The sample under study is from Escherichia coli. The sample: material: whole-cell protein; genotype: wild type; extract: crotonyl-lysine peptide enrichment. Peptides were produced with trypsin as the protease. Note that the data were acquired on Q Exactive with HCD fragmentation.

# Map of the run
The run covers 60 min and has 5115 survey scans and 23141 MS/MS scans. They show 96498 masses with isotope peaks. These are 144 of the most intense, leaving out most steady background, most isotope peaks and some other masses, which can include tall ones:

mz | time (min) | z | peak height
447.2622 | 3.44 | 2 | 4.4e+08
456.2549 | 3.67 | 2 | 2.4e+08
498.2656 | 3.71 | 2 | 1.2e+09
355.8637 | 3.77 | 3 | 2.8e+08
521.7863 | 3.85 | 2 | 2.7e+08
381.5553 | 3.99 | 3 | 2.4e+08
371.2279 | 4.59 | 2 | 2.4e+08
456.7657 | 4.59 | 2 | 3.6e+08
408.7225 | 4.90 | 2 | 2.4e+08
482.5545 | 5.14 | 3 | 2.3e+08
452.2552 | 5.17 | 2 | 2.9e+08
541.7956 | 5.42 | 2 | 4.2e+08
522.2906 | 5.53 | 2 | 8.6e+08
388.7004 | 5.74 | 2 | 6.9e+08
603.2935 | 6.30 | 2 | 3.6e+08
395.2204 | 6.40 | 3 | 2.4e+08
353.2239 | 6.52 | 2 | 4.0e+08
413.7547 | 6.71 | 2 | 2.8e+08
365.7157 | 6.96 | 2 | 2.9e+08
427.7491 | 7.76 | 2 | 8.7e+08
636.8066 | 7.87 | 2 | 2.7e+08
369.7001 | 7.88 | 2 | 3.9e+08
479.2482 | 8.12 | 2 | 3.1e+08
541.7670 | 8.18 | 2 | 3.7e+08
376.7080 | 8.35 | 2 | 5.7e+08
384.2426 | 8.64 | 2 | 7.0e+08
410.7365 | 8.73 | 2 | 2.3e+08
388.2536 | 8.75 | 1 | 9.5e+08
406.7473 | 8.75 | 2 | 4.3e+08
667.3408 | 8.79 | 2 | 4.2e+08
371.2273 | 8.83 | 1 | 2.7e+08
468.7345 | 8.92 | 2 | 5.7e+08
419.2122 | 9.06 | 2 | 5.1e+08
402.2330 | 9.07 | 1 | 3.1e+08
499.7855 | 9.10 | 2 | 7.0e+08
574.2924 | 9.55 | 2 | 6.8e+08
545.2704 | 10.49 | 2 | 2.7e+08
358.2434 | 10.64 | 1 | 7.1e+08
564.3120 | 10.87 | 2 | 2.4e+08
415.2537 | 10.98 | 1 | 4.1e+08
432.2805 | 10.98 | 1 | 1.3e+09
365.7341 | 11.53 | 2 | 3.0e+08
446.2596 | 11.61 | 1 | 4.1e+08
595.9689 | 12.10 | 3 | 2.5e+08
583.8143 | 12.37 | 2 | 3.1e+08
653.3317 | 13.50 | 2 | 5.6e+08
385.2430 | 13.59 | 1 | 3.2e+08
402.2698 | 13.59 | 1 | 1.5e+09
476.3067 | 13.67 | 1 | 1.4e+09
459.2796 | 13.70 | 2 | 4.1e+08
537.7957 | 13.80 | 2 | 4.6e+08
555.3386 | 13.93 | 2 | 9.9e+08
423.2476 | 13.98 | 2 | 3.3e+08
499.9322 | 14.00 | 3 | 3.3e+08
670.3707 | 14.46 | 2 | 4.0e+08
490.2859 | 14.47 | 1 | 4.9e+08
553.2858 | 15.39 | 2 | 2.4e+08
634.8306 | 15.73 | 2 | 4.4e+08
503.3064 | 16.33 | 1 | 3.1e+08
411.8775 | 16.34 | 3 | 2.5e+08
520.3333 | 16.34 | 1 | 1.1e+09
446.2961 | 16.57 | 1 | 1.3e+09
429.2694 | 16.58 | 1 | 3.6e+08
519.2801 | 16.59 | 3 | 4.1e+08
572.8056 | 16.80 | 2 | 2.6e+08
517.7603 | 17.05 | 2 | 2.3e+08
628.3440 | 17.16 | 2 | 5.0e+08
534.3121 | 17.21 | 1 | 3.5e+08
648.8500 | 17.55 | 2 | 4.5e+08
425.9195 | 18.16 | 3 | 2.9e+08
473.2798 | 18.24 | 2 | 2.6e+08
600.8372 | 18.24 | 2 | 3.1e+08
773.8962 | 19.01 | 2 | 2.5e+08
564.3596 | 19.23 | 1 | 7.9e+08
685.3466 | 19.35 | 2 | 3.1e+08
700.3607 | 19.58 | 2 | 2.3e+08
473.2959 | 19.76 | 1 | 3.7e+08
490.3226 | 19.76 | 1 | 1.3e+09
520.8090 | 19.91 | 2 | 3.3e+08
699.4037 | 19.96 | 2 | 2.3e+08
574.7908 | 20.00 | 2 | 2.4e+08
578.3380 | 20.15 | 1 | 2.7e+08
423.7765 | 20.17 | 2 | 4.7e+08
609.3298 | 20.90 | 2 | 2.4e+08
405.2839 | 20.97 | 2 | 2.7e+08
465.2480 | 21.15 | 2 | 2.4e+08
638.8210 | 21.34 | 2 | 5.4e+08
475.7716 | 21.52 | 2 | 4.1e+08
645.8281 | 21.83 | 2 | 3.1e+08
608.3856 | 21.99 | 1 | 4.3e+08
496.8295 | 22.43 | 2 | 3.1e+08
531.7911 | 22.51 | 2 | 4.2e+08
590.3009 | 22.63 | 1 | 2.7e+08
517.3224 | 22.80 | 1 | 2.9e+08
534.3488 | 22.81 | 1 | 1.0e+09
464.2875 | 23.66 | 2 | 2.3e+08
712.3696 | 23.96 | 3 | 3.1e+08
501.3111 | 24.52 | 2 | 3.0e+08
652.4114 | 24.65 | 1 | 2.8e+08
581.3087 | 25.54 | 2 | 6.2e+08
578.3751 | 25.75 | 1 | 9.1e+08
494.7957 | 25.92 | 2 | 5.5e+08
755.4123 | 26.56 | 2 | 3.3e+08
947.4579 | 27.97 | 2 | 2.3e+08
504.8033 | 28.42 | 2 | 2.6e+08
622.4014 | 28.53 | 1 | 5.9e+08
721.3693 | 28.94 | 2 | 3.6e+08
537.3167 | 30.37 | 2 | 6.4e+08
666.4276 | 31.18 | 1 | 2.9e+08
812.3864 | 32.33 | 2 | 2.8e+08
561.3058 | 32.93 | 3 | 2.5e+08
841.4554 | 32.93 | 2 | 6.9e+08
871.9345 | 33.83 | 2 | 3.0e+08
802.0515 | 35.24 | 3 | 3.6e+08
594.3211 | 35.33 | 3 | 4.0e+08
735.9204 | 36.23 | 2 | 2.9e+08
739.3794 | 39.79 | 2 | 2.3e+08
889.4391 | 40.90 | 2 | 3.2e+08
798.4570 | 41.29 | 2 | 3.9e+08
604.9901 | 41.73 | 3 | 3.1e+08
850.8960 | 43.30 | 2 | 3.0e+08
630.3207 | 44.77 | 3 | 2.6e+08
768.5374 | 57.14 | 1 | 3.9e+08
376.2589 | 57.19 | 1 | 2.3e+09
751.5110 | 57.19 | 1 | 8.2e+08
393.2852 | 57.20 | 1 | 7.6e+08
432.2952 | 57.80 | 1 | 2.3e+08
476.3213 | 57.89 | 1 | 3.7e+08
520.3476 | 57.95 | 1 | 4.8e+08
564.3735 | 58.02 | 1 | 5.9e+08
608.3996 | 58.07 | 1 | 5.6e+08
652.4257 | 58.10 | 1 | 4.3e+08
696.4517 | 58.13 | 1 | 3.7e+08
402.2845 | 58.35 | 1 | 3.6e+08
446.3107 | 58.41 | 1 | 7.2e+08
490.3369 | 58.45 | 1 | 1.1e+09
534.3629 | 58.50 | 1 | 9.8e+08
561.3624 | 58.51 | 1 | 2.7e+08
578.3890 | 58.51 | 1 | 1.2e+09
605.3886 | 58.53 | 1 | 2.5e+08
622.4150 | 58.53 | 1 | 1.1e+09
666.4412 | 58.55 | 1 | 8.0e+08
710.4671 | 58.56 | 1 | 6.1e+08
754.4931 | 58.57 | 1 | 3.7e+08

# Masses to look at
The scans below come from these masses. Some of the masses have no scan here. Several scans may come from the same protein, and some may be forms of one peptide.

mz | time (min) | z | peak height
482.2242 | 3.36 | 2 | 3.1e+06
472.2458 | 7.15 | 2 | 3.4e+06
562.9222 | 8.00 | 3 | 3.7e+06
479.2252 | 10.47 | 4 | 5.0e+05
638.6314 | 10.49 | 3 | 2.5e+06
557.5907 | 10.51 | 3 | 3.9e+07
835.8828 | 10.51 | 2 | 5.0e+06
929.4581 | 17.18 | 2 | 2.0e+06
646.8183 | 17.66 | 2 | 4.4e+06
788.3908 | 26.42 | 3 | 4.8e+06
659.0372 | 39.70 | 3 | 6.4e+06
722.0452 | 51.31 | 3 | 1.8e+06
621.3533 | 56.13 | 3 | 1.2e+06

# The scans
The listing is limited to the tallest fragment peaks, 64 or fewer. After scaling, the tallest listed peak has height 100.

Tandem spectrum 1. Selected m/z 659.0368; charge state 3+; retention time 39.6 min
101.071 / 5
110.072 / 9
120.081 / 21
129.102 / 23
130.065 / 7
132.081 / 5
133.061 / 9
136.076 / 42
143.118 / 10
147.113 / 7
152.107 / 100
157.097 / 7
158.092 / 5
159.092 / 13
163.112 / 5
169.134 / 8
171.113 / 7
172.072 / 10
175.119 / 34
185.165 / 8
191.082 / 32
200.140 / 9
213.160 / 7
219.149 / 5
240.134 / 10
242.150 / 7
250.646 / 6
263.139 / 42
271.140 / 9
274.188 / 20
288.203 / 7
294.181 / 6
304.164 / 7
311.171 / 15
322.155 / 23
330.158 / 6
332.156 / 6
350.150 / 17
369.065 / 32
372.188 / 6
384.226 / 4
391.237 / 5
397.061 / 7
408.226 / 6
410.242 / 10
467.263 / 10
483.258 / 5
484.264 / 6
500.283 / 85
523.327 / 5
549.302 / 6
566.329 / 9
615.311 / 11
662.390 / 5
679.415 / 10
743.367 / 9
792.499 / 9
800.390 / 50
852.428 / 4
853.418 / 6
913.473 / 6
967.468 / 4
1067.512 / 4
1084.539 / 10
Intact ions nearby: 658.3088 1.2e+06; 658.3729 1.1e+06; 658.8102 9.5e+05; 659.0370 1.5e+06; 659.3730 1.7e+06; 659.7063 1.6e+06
Assignment: GVNK(cr)VILVGNLGQDPEVR (99%)
From: Single-stranded DNA-binding protein (ssb, P0AGE2)
Annotated peaks:
175.119  y1
274.188  y2
500.283  y4
250.646  y4++
615.311  y5
743.367  y6
372.188  y6++
800.390  y7
913.473  y8
1084.539  y10
157.097  b2
271.140  b3
467.263  b4
566.329  b5
679.415  b6
792.499  b7
158.092  y1-NH3
483.258  y4-NH3
1067.512  y10-NH3
549.302  b5-NH3
662.390  b6-NH3
129.102  a2
384.226  internal LVGN
410.242  internal VNK(cr)
523.327  internal NK(cr)VI
101.071  imm. Q

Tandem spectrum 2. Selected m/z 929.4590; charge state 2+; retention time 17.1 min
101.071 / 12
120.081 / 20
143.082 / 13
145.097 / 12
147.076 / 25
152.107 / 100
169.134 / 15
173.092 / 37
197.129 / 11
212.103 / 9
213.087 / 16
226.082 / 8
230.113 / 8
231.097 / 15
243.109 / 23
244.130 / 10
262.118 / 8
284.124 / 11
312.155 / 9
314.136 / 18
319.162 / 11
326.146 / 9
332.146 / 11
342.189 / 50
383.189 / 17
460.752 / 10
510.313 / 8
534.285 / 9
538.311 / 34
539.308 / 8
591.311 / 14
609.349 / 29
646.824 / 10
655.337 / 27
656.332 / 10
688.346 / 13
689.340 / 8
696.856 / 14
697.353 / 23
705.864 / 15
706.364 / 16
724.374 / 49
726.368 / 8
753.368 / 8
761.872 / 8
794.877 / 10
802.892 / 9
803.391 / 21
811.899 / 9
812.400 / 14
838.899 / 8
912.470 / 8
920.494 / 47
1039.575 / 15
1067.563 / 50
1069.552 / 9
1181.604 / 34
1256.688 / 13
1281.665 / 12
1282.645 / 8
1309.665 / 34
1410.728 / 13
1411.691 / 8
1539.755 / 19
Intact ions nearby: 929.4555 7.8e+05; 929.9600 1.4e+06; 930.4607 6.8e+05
Assignment: ANRPVADK(cr)FNQTETAAG (99%)
From: Nitrite transporter NirC (nirC, P0AC26)
Annotated peaks:
147.076  y2
319.162  y4
342.189  b3
538.311  b5
609.349  b6
724.374  b7
920.494  b8
460.752  b8++
1067.563  b9
534.285  b9++
1181.604  b10
591.311  b10++
1309.665  b11
655.337  b11++
705.864  b12++
1539.755  b13
706.364  b7-H2O
646.824  b11-NH3++
696.856  b12-H2O++
697.353  b12-NH3++
761.872  b13-NH3++
811.899  b14-H2O++
812.400  b14-NH3++
510.313  a5
1039.575  a9
1281.665  a11
143.082  internal AA
145.097  internal TA-CO
169.134  internal PV-CO
173.092  internal TA
197.129  internal PV
212.103  internal QT-H2O
213.087  internal TE-H2O
230.113  internal QT
231.097  internal TE
243.109  internal NQ
244.130  internal TAA
262.118  internal FN
312.155  internal DK(cr)
314.136  internal TET-H2O
332.146  internal TET
101.071  imm. Q
120.081  imm. F

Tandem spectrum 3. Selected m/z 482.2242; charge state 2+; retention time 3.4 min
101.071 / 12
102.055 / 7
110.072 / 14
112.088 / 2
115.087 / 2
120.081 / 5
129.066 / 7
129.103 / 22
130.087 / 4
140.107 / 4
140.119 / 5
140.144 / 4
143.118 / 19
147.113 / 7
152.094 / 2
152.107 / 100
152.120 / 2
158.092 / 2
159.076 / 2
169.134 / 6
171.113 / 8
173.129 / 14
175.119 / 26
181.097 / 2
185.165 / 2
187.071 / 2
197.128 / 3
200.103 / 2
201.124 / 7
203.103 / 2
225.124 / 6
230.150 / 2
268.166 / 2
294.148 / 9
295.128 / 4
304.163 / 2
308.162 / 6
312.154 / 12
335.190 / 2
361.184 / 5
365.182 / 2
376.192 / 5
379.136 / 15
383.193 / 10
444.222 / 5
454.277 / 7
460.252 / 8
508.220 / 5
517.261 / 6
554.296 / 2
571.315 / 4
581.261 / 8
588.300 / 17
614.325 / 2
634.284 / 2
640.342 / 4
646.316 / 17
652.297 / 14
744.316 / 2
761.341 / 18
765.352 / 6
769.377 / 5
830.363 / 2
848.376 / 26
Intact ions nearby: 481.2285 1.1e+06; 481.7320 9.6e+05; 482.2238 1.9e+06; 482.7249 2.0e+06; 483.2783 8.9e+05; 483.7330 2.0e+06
Assignment: DK(cr)ATGEM(ox)K (90%)
From: Single-stranded DNA-binding protein (ssb, P0AGE2)
Annotated peaks:
147.113  y1
294.148  y2
581.261  y5
652.297  y6
312.154  b2
383.193  b3
129.103  y1-H2O
130.087  y1-NH3
230.150  y2-CH4SO
517.261  y5-CH4SO
588.300  y6-CH4SO
634.284  y6-H2O
295.128  b2-NH3
365.182  b3-H2O
102.055  imm. E

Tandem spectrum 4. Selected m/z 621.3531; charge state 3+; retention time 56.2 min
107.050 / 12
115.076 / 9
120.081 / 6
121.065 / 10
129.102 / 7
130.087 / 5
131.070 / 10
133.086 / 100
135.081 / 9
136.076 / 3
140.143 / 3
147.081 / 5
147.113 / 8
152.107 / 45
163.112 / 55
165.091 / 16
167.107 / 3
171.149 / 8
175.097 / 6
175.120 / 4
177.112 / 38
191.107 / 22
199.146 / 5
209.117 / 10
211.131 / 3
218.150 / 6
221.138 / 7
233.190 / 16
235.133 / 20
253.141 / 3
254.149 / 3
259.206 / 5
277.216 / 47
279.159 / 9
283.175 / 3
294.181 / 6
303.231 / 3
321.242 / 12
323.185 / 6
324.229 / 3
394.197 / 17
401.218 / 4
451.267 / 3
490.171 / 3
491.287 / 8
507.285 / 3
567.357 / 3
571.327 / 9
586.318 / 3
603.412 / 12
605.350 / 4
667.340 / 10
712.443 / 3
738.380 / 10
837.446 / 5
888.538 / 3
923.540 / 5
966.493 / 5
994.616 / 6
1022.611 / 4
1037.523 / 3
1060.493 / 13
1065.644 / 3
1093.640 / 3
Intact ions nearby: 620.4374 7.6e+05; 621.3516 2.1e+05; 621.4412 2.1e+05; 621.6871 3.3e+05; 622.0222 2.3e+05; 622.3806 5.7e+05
Assignment: VVLFGK(cr)LAEVASEYLR (90%)
From: Single-stranded DNA-binding protein (ssb, P0AGE2)
Annotated peaks:
175.120  y1
451.267  y3
667.340  y5
738.380  y6
837.446  y7
966.493  y8
1037.523  y9
199.146  b2
712.443  b6
171.149  a2
120.081  imm. F
136.076  imm. Y

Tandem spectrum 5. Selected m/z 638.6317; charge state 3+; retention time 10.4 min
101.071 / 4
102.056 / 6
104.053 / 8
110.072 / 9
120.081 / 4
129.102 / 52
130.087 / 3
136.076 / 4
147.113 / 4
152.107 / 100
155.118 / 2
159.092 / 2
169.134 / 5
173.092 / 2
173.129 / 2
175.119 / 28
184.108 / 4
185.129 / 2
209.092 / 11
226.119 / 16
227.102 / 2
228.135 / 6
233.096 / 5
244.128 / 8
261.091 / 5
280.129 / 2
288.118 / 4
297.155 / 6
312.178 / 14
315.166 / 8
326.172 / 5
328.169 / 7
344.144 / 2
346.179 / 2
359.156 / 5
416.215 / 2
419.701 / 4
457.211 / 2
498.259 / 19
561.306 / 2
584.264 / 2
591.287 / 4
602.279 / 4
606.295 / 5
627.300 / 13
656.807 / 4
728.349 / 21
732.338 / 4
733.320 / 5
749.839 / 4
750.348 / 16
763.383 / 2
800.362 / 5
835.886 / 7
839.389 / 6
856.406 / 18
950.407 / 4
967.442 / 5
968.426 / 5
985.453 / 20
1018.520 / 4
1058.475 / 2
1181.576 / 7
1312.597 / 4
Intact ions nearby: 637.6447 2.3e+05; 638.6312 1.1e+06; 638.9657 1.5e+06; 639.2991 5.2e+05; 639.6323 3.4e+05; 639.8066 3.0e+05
Assignment: DKATGEMK(cr)EQTEWHR (99%)
From: Single-stranded DNA-binding protein (ssb, P0AGE2)
Annotated peaks:
175.119  y1
312.178  y2
498.259  y3
627.300  y4
728.349  y5
856.406  y6
985.453  y7
1181.576  y8
591.287  y8++
1312.597  y9
656.807  y9++
749.839  y11++
800.362  y12++
835.886  y13++
244.128  b2
315.166  b3
416.215  b4
602.279  b6
733.320  b7
1058.475  b9
839.389  y6-NH3
419.701  y6-H2O++
967.442  y7-H2O
968.426  y7-NH3
226.119  b2-H2O
227.102  b2-NH3
297.155  b3-H2O
584.264  b6-H2O
173.092  internal AT
233.096  internal EM-CO
261.091  internal EM
288.118  internal TGE
326.172  internal K(cr)E
328.169  internal MK(cr)
359.156  internal EQT
457.211  internal EMK(cr)
101.071  imm. Q
102.056  imm. E
104.053  imm. M
110.072  imm. H
159.092  imm. W

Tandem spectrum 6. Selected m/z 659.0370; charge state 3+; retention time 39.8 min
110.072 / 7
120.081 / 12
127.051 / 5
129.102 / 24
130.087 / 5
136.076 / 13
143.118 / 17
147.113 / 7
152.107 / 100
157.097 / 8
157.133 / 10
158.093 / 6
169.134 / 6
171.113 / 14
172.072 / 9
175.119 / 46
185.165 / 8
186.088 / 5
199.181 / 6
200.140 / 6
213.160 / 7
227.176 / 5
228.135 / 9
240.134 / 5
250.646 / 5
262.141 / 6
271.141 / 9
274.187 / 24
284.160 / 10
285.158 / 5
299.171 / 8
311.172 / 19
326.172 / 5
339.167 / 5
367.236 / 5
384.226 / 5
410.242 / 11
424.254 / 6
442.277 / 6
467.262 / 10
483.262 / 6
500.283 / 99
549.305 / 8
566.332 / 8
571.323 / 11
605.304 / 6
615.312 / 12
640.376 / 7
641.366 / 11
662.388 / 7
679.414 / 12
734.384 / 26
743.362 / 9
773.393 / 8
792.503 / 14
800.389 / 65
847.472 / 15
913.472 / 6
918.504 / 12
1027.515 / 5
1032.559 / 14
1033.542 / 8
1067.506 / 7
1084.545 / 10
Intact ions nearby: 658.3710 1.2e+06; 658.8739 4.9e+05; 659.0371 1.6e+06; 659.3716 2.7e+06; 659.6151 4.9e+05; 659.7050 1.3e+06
The same precursor as scan 1 and at about the same time. Shared peaks include scan 1's y2, y4, y4++, y5, y6, y7, y8 and y10.
Assignment: GVNK(cr)VILVGNLGQDPEVR (99%)
From: Single-stranded DNA-binding protein (ssb, P0AGE2)
Annotated peaks:
175.119  y1
274.187  y2
500.283  y4
250.646  y4++
615.312  y5
743.362  y6
800.389  y7
913.472  y8
1027.515  y9
1084.545  y10
157.097  b2
271.141  b3
467.262  b4
566.332  b5
679.414  b6
792.503  b7
158.093  y1-NH3
483.262  y4-NH3
1067.506  y10-NH3
549.305  b5-NH3
662.388  b6-NH3
129.102  a2
143.118  internal LG-CO
171.113  internal LG
172.072  internal GN
185.165  internal VI-CO
186.088  internal GQ
199.181  internal IL-CO
200.140  internal NL-CO
213.160  internal VI
227.176  internal IL
228.135  internal NL
285.158  internal GNL
299.171  internal LGQ
311.172  internal NK(cr)
326.172  internal PEV
384.226  internal LVGN
410.242  internal VNK(cr)

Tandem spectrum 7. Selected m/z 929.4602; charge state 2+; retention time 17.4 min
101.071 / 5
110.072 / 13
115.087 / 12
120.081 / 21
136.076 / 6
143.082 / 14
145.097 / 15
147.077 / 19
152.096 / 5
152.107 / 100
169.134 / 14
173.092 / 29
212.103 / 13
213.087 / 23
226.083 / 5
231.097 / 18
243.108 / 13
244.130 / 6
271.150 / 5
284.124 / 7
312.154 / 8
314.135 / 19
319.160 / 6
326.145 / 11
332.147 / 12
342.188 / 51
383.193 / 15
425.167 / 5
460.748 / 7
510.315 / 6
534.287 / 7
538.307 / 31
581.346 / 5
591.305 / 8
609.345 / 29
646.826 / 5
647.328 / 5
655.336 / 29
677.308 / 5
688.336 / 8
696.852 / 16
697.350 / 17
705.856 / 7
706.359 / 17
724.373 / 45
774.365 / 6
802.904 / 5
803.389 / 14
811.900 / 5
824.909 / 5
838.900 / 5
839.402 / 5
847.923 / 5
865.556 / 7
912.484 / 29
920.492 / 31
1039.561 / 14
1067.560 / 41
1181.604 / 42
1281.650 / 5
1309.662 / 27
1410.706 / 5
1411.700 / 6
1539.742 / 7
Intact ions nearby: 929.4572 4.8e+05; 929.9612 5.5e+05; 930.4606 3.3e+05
Same precursor as scan 2 and at about the same time. The peaks in common include that scan's b10, b10++, b11, b11++, b12++, b13, y2 and y4.
Assignment: ANRPVADK(cr)FNQTETAAG (99%)
From: Nitrite transporter NirC (nirC, P0AC26)
Annotated peaks:
147.077  y2
319.160  y4
677.308  y7
342.188  b3
538.307  b5
609.345  b6
724.373  b7
920.492  b8
460.748  b8++
1067.560  b9
534.287  b9++
1181.604  b10
591.305  b10++
1309.662  b11
655.336  b11++
1410.706  b12
705.856  b12++
1539.742  b13
706.359  b7-H2O
646.826  b11-NH3++
696.852  b12-H2O++
697.350  b12-NH3++
811.900  b14-H2O++
510.315  a5
581.346  a6
1039.561  a9
115.087  internal AA-CO
143.082  internal AA
145.097  internal TA-CO
173.092  internal TA
213.087  internal TE-H2O
231.097  internal TE
243.108  internal NQ
244.130  internal TAA
271.150  internal NR
312.154  internal DK(cr)
314.135  internal TET-H2O
332.147  internal TET
383.193  internal ADK(cr)
101.071  imm. Q
120.081  imm. F
647.328  b11-NH3++ 13C
1411.700  b12 13C

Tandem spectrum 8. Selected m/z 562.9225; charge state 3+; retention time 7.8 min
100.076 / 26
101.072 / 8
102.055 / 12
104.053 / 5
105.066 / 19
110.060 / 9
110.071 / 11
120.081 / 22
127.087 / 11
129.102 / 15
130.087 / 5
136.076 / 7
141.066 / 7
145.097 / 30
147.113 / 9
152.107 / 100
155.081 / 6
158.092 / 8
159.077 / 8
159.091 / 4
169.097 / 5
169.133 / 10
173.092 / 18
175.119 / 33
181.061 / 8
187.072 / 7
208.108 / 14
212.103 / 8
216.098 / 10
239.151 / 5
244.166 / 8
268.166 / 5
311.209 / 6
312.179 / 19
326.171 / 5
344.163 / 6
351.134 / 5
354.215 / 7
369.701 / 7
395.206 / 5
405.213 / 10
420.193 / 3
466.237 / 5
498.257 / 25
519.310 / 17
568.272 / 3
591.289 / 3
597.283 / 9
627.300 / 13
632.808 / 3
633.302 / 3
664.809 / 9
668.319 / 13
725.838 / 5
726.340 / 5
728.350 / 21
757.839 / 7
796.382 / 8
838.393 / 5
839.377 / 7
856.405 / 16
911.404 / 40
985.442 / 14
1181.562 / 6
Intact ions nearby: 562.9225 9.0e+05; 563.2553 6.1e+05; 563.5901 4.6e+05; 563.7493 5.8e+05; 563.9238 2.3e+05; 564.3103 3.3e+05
Against scan 5, the neutral mass is about 227.13 Da lighter. Recurring here: that scan's y2, y3, y4, y5, y6, y7, y8 and y8++.
Assignment: ATGEM(ox)K(cr)EQTEWHR (99%)
From: Single-stranded DNA-binding protein (ssb, P0AGE2)
Annotated peaks:
175.119  y1
312.179  y2
498.257  y3
627.300  y4
728.350  y5
856.405  y6
985.442  y7
1181.562  y8
591.289  y8++
664.809  y9++
757.839  y11++
173.092  b2
158.092  y1-NH3
838.393  y6-H2O
839.377  y6-NH3
420.193  y6-NH3++
632.808  y9-CH4SO++
725.838  y11-CH4SO++
155.081  b2-H2O
212.103  b3-H2O
145.097  a2
101.072  imm. Q
102.055  imm. E
104.053  imm. M
110.071  imm. H
159.091  imm. W
726.340  y11-CH4SO++ 13C

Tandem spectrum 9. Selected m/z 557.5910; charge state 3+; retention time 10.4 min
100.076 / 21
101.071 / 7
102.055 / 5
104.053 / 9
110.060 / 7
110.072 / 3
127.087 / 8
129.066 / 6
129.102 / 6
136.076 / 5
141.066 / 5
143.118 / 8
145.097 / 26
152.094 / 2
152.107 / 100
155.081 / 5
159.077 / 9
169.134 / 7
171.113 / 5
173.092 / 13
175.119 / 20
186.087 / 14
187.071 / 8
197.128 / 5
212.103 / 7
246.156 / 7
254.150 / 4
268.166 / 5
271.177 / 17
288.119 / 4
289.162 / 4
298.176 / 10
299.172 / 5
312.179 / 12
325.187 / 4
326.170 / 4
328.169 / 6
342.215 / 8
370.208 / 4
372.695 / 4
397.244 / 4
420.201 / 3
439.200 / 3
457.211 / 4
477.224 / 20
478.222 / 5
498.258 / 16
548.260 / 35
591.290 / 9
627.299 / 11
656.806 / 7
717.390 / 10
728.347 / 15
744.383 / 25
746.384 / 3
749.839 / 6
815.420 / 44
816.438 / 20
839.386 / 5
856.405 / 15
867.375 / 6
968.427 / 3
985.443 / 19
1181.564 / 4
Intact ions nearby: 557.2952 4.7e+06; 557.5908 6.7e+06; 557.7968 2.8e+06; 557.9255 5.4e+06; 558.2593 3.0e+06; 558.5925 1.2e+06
Compared with scan 8, this peptide measures about 15.99 Da lighter. Shared peaks include that scan's y2, y3, y4, y5, y6, y7, y8 and y8++. Shifted by that mass, divided by the ion's charge: that scan's y9++ to 656.806, y11++ to 749.839.
Assignment: ATGEMK(cr)EQTEWHR (99%)
From: Single-stranded DNA-binding protein (ssb, P0AGE2)
Annotated peaks:
175.119  y1
312.179  y2
498.258  y3
627.299  y4
728.347  y5
856.405  y6
985.443  y7
1181.564  y8
591.290  y8++
656.806  y9++
749.839  y11++
173.092  b2
839.386  y6-NH3
420.201  y6-NH3++
968.427  y7-NH3
155.081  b2-H2O
212.103  b3-H2O
145.097  a2
288.119  internal TGE
439.200  internal EMK(cr)-H2O
457.211  internal EMK(cr)
101.071  imm. Q
102.055  imm. E
104.053  imm. M
110.072  imm. H

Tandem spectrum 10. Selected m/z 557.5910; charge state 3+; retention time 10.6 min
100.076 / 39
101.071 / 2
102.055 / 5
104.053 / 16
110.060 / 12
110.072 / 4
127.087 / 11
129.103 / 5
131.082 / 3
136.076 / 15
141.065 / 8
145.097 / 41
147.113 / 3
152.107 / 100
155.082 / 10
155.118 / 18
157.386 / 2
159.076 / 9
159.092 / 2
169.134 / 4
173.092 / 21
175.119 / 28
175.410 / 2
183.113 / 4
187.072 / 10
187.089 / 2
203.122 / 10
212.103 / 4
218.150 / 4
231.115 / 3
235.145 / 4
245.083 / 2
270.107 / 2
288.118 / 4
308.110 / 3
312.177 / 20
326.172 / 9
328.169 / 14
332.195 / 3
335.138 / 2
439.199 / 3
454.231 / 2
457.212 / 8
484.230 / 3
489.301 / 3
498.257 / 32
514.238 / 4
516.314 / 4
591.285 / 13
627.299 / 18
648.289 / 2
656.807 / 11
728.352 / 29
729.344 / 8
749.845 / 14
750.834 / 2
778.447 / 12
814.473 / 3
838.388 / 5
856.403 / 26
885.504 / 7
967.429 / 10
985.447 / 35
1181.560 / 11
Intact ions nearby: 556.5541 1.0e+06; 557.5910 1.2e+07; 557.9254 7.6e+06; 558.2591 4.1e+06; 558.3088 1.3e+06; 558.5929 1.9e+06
The same precursor as scan 9 and at about the same time. Recurring here: scan 9's y4, y5, y6, y7, y8, y8++, y9++ and y11++.
Assignment: ATGEMK(cr)EQTEWHR (99%)
From: Single-stranded DNA-binding protein (ssb, P0AGE2)
Annotated peaks:
175.119  y1
312.177  y2
498.257  y3
627.299  y4
728.352  y5
856.403  y6
985.447  y7
1181.560  y8
591.285  y8++
656.807  y9++
749.845  y11++
173.092  b2
838.388  y6-H2O
967.429  y7-H2O
648.289  y9-NH3++
155.082  b2-H2O
212.103  b3-H2O
145.097  a2
131.082  internal TG-CO
141.065  internal TG-H2O
159.076  internal TG
187.072  internal GE
270.107  internal TGE-H2O
288.118  internal TGE
326.172  internal K(cr)E
328.169  internal MK(cr)
439.199  internal EMK(cr)-H2O
454.231  internal K(cr)EQ
457.212  internal EMK(cr)
101.071  imm. Q
102.055  imm. E
104.053  imm. M
110.072  imm. H
159.092  imm. W

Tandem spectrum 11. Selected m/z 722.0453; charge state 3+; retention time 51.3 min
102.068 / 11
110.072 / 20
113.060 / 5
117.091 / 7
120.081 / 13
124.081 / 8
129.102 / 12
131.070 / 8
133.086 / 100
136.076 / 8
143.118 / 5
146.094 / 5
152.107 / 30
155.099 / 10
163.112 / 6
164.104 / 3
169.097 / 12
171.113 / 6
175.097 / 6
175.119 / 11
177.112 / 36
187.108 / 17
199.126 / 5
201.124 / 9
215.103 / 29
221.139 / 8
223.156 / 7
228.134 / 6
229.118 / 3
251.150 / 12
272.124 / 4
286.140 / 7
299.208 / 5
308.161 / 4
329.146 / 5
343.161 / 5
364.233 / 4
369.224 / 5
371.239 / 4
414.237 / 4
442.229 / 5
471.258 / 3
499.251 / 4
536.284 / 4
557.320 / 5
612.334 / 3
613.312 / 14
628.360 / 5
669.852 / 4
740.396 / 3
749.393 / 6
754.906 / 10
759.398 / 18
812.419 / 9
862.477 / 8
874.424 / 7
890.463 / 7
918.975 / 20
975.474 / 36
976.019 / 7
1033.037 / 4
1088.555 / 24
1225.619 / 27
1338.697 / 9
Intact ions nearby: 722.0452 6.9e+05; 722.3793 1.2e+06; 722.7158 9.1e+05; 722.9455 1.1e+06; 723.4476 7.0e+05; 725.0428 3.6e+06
Assignment: no confident match

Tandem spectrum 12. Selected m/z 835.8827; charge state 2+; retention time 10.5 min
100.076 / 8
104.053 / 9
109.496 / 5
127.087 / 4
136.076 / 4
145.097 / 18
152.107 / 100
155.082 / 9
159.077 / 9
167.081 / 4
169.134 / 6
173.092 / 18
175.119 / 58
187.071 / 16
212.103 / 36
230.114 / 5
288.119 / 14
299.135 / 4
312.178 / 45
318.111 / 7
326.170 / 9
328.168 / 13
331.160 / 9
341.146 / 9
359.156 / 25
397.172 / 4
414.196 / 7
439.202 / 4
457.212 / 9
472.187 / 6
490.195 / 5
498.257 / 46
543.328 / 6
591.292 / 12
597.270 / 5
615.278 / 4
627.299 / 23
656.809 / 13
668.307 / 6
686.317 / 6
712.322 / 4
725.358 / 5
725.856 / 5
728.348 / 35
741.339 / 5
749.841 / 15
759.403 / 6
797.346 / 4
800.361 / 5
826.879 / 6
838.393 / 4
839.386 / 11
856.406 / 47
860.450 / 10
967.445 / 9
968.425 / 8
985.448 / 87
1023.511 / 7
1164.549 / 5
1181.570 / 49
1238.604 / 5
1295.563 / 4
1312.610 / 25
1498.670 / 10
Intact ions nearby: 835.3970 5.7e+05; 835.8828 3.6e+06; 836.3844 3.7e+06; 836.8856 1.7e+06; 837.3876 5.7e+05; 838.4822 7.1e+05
Same neutral mass as scan 9, at another charge and at about the same time. Shared peaks include scan 9's y4, y5, y6, y7, y8, y8++, y9++ and y11++.
Assignment: ATGEMK(cr)EQTEWHR (99%)
From: Single-stranded DNA-binding protein (ssb, P0AGE2)
Annotated peaks:
175.119  y1
312.178  y2
498.257  y3
627.299  y4
728.348  y5
856.406  y6
985.448  y7
1181.570  y8
591.292  y8++
1312.610  y9
656.809  y9++
1498.670  y11
749.841  y11++
800.361  y12++
173.092  b2
230.114  b3
359.156  b4
490.195  b5
686.317  b6
838.393  y6-H2O
839.386  y6-NH3
967.445  y7-H2O
968.425  y7-NH3
1164.549  y8-NH3
712.322  y10-H2O++
155.082  b2-H2O
212.103  b3-H2O
341.146  b4-H2O
472.187  b5-H2O
668.307  b6-H2O
797.346  b7-H2O
145.097  a2
331.160  a4
826.879  precursor-H2O++
159.077  internal TG
187.071  internal GE
288.119  internal TGE
318.111  internal GEM
326.170  internal K(cr)E
328.168  internal MK(cr)
439.202  internal EMK(cr)-H2O
457.212  internal EMK(cr)
104.053  imm. M

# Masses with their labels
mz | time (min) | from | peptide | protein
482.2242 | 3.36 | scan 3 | DK(cr)ATGEM(ox)K | ssb
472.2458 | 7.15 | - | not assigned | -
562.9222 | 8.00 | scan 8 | ATGEM(ox)K(cr)EQTEWHR | ssb
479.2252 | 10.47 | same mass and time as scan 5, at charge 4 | DKATGEMK(cr)EQTEWHR | ssb
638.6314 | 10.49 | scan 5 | DKATGEMK(cr)EQTEWHR | ssb
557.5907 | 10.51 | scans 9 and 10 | ATGEMK(cr)EQTEWHR | ssb
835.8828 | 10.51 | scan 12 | ATGEMK(cr)EQTEWHR | ssb
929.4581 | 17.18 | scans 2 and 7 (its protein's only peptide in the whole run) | ANRPVADK(cr)FNQTETAAG | nirC (rests on one peptide)
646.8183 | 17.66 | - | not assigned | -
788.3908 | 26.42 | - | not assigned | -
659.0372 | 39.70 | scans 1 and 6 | GVNK(cr)VILVGNLGQDPEVR | ssb
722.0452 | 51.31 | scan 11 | not assigned | -
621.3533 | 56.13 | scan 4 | VVLFGK(cr)LAEVASEYLR | ssb

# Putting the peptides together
- Scans 1, 3, 4, 5, 6, 8, 9, 10 and 12: 5 peptides of Single-stranded DNA-binding protein (ssb, P0AGE2). These scans cover residues 5-22 and 43-73 of its 178 residues.